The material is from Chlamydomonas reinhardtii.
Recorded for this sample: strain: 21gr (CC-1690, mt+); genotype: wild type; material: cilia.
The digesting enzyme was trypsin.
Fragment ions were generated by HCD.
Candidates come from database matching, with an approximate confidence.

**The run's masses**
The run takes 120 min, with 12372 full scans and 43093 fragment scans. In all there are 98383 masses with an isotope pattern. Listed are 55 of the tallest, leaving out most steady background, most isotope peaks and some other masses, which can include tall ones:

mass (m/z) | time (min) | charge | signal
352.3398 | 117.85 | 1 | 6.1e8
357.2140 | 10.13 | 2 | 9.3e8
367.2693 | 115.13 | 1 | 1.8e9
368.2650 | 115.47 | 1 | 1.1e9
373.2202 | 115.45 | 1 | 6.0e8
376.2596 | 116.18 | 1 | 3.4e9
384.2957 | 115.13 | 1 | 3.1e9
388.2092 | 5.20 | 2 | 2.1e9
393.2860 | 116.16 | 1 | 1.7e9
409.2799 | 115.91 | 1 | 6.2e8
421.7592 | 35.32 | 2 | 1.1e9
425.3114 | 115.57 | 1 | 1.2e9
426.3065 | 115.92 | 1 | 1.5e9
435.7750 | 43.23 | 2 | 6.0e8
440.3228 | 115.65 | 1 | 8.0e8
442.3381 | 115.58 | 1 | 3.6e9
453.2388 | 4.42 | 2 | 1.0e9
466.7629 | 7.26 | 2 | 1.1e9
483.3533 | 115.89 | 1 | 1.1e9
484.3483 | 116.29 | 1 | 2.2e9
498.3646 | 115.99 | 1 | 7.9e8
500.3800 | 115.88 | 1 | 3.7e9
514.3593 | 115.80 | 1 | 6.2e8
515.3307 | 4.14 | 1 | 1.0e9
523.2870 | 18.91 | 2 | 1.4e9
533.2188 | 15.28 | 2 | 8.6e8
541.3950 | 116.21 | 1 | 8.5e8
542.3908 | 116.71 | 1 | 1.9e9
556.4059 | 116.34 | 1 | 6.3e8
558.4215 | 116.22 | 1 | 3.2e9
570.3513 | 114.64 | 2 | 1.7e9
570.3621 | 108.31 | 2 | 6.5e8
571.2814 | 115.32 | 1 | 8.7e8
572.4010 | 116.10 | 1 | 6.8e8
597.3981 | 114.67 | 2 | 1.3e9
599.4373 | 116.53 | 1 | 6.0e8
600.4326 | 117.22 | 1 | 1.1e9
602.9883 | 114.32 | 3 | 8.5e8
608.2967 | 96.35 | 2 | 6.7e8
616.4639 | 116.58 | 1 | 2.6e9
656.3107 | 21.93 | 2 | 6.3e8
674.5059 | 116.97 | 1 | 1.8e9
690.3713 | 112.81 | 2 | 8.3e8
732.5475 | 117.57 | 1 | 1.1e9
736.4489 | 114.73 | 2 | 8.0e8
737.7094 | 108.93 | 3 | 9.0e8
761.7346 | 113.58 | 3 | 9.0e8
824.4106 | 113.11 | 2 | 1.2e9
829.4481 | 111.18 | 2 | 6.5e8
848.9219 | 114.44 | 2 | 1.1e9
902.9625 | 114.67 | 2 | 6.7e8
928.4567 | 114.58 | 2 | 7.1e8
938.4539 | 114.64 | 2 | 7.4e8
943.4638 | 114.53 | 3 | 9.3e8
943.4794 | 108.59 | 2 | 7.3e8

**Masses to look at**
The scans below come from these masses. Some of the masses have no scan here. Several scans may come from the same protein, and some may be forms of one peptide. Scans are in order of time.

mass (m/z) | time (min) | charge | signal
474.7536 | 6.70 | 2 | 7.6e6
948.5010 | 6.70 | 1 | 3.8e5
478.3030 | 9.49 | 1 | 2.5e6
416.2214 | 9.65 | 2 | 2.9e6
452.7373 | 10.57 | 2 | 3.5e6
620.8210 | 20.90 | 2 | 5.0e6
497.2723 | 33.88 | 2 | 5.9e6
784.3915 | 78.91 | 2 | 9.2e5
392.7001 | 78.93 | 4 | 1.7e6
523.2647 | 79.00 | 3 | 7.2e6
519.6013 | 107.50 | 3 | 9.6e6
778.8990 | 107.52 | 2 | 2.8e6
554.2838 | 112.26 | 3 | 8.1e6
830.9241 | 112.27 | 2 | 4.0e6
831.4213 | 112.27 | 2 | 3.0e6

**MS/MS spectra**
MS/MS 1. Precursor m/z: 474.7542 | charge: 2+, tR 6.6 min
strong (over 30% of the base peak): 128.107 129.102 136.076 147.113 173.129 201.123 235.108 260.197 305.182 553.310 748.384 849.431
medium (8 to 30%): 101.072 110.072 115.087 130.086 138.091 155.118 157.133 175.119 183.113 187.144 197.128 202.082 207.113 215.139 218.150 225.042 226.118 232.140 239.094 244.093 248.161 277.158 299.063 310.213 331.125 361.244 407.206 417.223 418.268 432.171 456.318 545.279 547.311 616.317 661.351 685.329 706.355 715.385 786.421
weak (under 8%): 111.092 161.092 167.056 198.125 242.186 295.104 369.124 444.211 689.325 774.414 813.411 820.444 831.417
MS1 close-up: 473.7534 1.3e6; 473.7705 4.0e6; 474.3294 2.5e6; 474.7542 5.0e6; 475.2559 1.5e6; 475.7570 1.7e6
Candidate sequences:
* VTSNEISAK - almost certain
Explained peaks:
- y1-H2O, 129.102
- y1-NH3, 130.086
- y1, 147.113
- a2, 173.129
- b2-H2O, 183.113
- b2, 201.123
- y2, 218.150
- y3, 305.182
- internal-SNE, 331.125
- y4, 418.268
- internal-TSNE, 432.171
- internal-SNEI, 444.211
- y5, 547.311
- y6, 661.351
- y7, 748.384
- y8-H2O, 831.417
- y8, 849.431

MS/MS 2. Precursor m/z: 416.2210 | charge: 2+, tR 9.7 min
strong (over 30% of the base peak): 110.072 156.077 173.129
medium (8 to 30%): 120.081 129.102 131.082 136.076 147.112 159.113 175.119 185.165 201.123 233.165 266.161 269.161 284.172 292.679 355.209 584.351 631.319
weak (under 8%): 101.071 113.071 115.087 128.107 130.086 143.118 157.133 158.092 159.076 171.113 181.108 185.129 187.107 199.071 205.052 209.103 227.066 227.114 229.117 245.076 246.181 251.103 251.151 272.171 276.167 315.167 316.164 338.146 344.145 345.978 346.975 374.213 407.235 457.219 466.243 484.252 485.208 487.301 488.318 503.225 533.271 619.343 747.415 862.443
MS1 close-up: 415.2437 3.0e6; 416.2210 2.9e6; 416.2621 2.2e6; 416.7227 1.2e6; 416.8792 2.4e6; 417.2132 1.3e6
Candidate sequences:
* SLFEAHK - highly likely
Explained peaks:
- Imm-H, 110.072
- Imm-F, 120.081
- y1-H2O, 129.102
- y1-NH3, 130.086
- y1, 147.112
- a2, 173.129
- internal-AH-CO, 181.108
- b2, 201.123
- internal-AH, 209.103
- y2-H2O, 266.161
- y2, 284.172
- y5++, 316.164
- internal-EAH, 338.146
- y3, 355.209
- y4-H2O, 466.243
- y4, 484.252
- y5, 631.319
Another precursor seems to contribute: ASVEDYPSKPR, 3+, precursor 416.88. Ions: b2 159.076, y1 175.119, y2 272.171, y4 487.301, y5 584.351, y6 747.415, y7 862.443

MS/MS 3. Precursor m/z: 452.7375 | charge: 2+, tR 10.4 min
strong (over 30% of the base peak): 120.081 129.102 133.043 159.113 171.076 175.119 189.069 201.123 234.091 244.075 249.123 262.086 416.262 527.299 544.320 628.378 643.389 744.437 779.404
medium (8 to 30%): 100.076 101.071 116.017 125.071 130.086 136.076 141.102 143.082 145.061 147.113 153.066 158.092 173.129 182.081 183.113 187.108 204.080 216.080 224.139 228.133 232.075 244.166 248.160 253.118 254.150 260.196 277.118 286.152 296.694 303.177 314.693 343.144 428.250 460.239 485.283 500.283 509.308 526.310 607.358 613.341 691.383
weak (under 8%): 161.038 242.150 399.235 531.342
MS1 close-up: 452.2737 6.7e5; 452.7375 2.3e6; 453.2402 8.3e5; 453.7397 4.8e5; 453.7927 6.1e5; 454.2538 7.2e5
Candidate sequences:
* C[+57.0215]TVQLQR - almost certain
Explained peaks:
- Imm-Q, 101.071
- a1, 133.043
- y1-NH3, 158.092
- y1, 175.119
- a2, 234.091
- b2-H2O, 244.075
- b2, 262.086
- y2-NH3, 286.152
- y2, 303.177
- b3-H2O, 343.144
- y3-NH3, 399.235
- y3, 416.262
- y4-H2O, 526.310
- y4-NH3, 527.299
- y4, 544.320
- y5, 643.389
- y6, 744.437

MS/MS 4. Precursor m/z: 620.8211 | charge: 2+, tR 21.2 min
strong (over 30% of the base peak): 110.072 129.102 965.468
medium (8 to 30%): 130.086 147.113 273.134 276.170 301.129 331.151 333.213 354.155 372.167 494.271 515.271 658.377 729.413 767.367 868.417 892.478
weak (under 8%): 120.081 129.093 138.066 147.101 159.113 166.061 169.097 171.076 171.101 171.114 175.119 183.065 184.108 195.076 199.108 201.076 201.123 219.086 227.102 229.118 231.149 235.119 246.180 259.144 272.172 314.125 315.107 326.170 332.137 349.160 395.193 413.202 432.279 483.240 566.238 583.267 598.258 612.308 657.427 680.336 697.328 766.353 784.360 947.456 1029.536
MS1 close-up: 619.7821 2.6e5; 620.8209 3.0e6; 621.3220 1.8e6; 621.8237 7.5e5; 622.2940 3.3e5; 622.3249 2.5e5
Candidate sequences:
* NPHYAPEVSVK - almost certain
Explained peaks:
- Imm-H, 110.072
- y1-H2O, 129.102
- y1-NH3, 130.086
- y1, 147.113
- a2, 184.108
- b2-NH3, 195.076
- y2, 246.180
- internal-PEV, 326.170
- b3-H2O, 331.151
- b3-NH3, 332.137
- y3, 333.213
- b3, 349.160
- internal-HYA, 372.167
- internal-PEVS, 413.202
- y4, 432.279
- y9++, 515.271
- b5-NH3, 566.238
- b5, 583.267
- precursor-NH3++, 612.308
- y6, 658.377
- y7, 729.413
- y8, 892.478
- y9, 1029.536
Another precursor seems to contribute: FKPTSADYVGR, 2+, precursor 620.82. Ions: y1 175.119, b2 276.170, y4 494.271, y6 680.336, y7 767.367, y8 868.417, y9 965.468

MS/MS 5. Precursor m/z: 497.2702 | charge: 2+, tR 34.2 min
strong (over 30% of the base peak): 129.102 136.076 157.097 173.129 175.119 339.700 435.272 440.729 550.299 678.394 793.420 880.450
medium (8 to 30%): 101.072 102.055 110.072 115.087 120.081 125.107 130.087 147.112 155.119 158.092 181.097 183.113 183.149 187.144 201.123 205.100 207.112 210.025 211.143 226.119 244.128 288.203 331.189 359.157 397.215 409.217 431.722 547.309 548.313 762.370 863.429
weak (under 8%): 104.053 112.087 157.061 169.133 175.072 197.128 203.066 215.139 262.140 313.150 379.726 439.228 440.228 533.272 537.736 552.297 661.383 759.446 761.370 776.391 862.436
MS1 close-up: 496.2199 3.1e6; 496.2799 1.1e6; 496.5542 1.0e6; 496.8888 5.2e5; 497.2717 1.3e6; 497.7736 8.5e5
Candidate sequences:
* LSDKDFLR - highly likely
Explained peaks:
- Imm-R-NH3, 112.087
- Imm-F, 120.081
- y1-NH3, 158.092
- a2, 173.129
- internal-SD-CO, 175.072
- y1, 175.119
- b2-H2O, 183.113
- b2, 201.123
- internal-SD, 203.066
- internal-DK, 244.128
- y2, 288.203
- y5-NH3++, 331.189
- y5++, 339.700
- internal-DKD, 359.157
- y6++, 397.215
- y7-H2O++, 431.722
- y3, 435.272
- y7++, 440.729
- y4-NH3, 533.272
- y4, 550.299
- y5, 678.394
- y6-NH3, 776.391
- y6, 793.420
- y7-H2O, 862.436
- y7-NH3, 863.429
- y7, 880.450

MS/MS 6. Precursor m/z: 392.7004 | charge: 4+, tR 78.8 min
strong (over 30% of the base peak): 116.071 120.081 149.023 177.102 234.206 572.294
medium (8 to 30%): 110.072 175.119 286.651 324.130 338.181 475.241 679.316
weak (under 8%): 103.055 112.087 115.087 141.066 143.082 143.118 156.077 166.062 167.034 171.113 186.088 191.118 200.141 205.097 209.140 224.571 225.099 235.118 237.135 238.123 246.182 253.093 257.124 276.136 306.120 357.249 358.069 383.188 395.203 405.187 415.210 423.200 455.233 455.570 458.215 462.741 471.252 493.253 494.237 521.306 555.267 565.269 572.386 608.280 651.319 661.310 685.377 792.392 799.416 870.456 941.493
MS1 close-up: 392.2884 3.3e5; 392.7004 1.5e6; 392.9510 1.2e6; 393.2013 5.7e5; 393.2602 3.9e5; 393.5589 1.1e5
Candidate sequences:
* GFADHVAANLPHYR - almost certain
Explained peaks:
- Imm-H, 110.072
- Imm-R-NH3, 112.087
- internal-AA-CO, 115.087
- Imm-F, 120.081
- internal-AA, 143.082
- internal-VA-CO, 143.118
- internal-VA, 171.113
- y1, 175.119
- a2, 177.102
- internal-AN, 186.088
- b2, 205.097
- internal-HV-CO, 209.140
- internal-DH-CO, 225.099
- internal-PH, 235.118
- internal-HV, 237.135
- y3++, 238.123
- internal-DH, 253.093
- internal-AAN, 257.124
- b3, 276.136
- y4++, 286.651
- internal-ADH, 324.130
- y2, 338.181
- internal-ADHV, 423.200
- y12+++, 455.233
- y12+++ isotope, 455.570
- y3-NH3, 458.215
- y8-NH3++, 462.741
- y8++, 471.252
- y3, 475.241
- y4-NH3, 555.267
- y4, 572.294
- y5, 685.377
- y6, 799.416
- y7, 870.456
- y8, 941.493

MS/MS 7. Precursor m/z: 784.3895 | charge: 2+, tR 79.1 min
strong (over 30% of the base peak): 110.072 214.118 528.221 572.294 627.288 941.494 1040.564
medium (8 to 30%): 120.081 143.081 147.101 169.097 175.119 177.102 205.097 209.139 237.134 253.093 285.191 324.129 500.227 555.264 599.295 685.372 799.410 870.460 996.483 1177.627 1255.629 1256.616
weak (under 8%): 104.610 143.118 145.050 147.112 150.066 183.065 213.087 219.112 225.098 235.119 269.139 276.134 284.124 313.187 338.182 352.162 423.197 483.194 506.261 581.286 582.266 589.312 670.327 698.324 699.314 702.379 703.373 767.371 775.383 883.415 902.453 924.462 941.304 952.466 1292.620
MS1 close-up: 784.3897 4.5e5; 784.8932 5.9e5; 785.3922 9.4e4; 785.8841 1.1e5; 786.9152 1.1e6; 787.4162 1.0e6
Same neutral mass as scan 6, at another charge and at about the same time. The peaks in common include scan 6's b2, b3, y1, y2, y4, y5, y7 and y8.
Candidate sequences:
* GFADHVAANLPHYR - highly likely
Explained peaks:
- Imm-H, 110.072
- Imm-F, 120.081
- internal-AA, 143.081
- y1, 175.119
- a2, 177.102
- b2, 205.097
- internal-HV-CO, 209.139
- internal-FA, 219.112
- internal-DH-CO, 225.098
- internal-PH, 235.119
- internal-HV, 237.134
- internal-DH, 253.093
- b3, 276.134
- internal-ADH, 324.129
- y2, 338.182
- internal-DHV, 352.162
- internal-ADHV, 423.197
- a5, 500.227
- b5, 528.221
- y4-NH3, 555.264
- y4, 572.294
- y10++, 589.312
- a6, 599.295
- b6, 627.288
- a7, 670.327
- y5, 685.372
- b7, 698.324
- precursor-H2O++, 775.383
- y7, 870.460
- y8-NH3, 924.462
- y8, 941.494
- b10, 996.483
- y9, 1040.564
- y10, 1177.627

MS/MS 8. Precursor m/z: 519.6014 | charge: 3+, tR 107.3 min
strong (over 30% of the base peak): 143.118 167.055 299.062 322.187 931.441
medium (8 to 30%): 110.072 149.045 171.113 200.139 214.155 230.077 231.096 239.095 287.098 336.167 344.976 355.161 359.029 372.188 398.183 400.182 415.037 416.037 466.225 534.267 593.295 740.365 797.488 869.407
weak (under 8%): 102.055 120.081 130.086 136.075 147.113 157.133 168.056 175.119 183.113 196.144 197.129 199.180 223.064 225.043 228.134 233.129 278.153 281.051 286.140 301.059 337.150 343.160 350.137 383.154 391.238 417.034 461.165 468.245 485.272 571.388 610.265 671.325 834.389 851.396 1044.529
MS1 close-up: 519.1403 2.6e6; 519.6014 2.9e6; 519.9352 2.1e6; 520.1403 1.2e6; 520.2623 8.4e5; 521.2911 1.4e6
Candidate sequences:
* IGDNIIPYHPDFR - almost certain
Explained peaks:
- Imm-H, 110.072
- Imm-F, 120.081
- Imm-Y, 136.075
- a2, 143.118
- b2, 171.113
- y1, 175.119
- b3, 286.140
- internal-GDN, 287.098
- y2, 322.187
- y5++, 336.167
- internal-DNI, 343.160
- a4, 372.188
- b4-NH3, 383.154
- internal-PYH, 398.183
- b4, 400.182
- y7++, 466.225
- y4, 534.267
- internal-PYHPD, 610.265
- y5, 671.325
- y6, 834.389
- y7, 931.441
- y8, 1044.529
Another precursor seems to contribute: GLEFSDLMK, 2+, precursor 520.26. Ions: y1 147.113, y2 278.153, y3 391.238, y5 593.295, y6 740.365, y7 869.407

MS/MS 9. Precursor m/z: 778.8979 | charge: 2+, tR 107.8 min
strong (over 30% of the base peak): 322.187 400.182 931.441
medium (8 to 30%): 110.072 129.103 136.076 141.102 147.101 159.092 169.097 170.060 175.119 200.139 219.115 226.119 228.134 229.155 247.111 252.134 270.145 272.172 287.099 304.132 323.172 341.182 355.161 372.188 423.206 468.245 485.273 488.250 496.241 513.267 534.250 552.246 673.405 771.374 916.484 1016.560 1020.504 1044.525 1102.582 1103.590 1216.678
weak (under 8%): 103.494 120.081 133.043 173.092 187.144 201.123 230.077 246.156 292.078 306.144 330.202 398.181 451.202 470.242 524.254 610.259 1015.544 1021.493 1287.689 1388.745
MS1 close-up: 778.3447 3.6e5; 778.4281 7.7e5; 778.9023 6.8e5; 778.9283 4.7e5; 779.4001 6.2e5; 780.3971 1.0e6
The same neutral mass as scan 8, at another charge. The peaks in common include that scan's b4, y1, y2, y7 and y8.
Candidate sequences:
* IGDNIIPYHPDFR - highly likely
Explained peaks:
- Imm-H, 110.072
- Imm-F, 120.081
- Imm-Y, 136.076
- y1, 175.119
- internal-GDN, 287.099
- y2, 322.187
- a4, 372.188
- internal-PYH, 398.181
- b4, 400.182
- a5, 485.273
- b5-NH3, 496.241
- b5, 513.267
- internal-PYHPD, 610.259
- y7, 931.441
- y8, 1044.525

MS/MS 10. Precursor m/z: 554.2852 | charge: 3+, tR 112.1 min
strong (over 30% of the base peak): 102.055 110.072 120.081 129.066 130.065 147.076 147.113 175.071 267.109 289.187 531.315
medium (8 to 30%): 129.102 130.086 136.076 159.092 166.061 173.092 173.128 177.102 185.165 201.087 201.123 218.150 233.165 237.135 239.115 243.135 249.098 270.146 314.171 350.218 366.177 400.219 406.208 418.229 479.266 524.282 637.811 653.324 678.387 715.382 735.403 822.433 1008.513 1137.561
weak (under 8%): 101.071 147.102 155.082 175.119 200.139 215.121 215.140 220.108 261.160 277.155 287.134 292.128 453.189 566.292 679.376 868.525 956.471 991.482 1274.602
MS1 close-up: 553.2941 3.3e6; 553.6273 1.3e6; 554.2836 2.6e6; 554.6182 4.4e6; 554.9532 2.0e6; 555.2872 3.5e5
Candidate sequences:
* SSLVHEWSGFLEAAK - almost certain
Explained peaks:
- Imm-E, 102.055
- Imm-H, 110.072
- Imm-F, 120.081
- y1-H2O, 129.102
- y1-NH3, 130.086
- a2, 147.076
- y1, 147.113
- Imm-W, 159.092
- internal-EA-CO, 173.092
- b2, 175.071
- y2-H2O, 200.139
- internal-EA, 201.087
- y2-NH3, 201.123
- internal-LE-CO, 215.140
- y2, 218.150
- internal-FL-CO, 233.165
- internal-VH, 237.135
- internal-HE-CO, 239.115
- internal-LE, 243.135
- internal-HE-H2O, 249.098
- internal-FL, 261.160
- internal-HE, 267.109
- b3-H2O, 270.146
- y3, 289.187
- internal-SGF, 292.128
- internal-LEA, 314.171
- internal-LVH, 350.218
- internal-VHE, 366.177
- y4-H2O, 400.219
- y4, 418.229
- internal-HEW, 453.189
- b5, 524.282
- y5, 531.315
- y11++, 637.811
- b6, 653.324
- y6, 678.387
- y7, 735.403
- y8, 822.433
- y9-NH3, 991.482
- y9, 1008.513
- y10, 1137.561

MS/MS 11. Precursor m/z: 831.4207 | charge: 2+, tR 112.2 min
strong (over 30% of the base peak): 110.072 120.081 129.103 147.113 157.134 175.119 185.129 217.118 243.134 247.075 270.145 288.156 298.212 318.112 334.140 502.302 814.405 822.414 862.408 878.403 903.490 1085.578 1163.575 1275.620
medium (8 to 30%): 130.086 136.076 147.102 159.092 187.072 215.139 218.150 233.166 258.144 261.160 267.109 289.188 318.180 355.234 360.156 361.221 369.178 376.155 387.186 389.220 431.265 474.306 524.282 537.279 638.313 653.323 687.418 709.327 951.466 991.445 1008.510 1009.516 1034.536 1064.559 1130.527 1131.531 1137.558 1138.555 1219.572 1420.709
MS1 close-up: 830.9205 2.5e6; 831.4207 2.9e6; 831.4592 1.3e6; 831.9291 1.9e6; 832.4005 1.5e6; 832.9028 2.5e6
Candidate sequences:
* SSLVHEWSGFLEAAK as its M+1 isotope - almost certain
Explained peaks:
- Imm-H, 110.072
- Imm-F, 120.081
- y1-H2O, 129.103
- y1-NH3, 130.086
- y1, 147.113
- Imm-W, 159.092
- y2, 218.150
- b3-H2O, 270.145
- b3, 288.156
- y3, 289.188
- internal-GFL, 318.180
- b5, 524.282
- b6, 653.323
- precursor-NH3++, 822.414
- y9, 1008.510
- y9 isotope, 1009.516
- b10, 1130.527
- b10 isotope, 1131.531
- y10, 1137.558
- y10 isotope, 1138.555

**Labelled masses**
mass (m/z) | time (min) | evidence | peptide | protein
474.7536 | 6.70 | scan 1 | VTSNEISAK | Uncharacterized protein (A0A2K3DE97)
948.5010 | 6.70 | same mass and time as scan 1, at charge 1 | VTSNEISAK | Uncharacterized protein (A0A2K3DE97)
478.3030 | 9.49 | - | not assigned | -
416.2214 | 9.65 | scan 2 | SLFEAHK | Uncharacterized protein (A0A2K3DE97)
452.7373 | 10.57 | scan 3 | C[+57.0215]TVQLQR | Uncharacterized protein (A0A2K3DE97)
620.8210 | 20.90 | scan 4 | NPHYAPEVSVK | Uncharacterized protein (A0A2K3DE97)
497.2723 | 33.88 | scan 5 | LSDKDFLR | Uncharacterized protein (A0A2K3DE97)
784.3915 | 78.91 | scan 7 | GFADHVAANLPHYR | Uncharacterized protein (A0A2K3DE97)
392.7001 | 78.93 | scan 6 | GFADHVAANLPHYR | Uncharacterized protein (A0A2K3DE97)
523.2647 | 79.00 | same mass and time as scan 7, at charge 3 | GFADHVAANLPHYR | Uncharacterized protein (A0A2K3DE97)
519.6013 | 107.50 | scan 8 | IGDNIIPYHPDFR | Uncharacterized protein (A0A2K3DE97)
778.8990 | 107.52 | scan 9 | IGDNIIPYHPDFR | Uncharacterized protein (A0A2K3DE97)
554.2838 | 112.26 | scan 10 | SSLVHEWSGFLEAAK | Uncharacterized protein (A0A2K3DE97)
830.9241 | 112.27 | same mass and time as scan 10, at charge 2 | SSLVHEWSGFLEAAK | Uncharacterized protein (A0A2K3DE97)
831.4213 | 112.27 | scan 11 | SSLVHEWSGFLEAAK as its M+1 isotope | Uncharacterized protein (A0A2K3DE97)

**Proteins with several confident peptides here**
- Scans 1, 2, 3, 4, 5, 6, 7, 8, 9, 10 and 11: 8 peptides of Uncharacterized protein (CHLRE_09g392282v5, A0A2K3DE97). These scans cover residues 2999-3005, 3057-3071, 3145-3152, 3196-3208, 3217-3227, 3307-3315, 3403-3409 and 3473-3486 of its 4165 residues.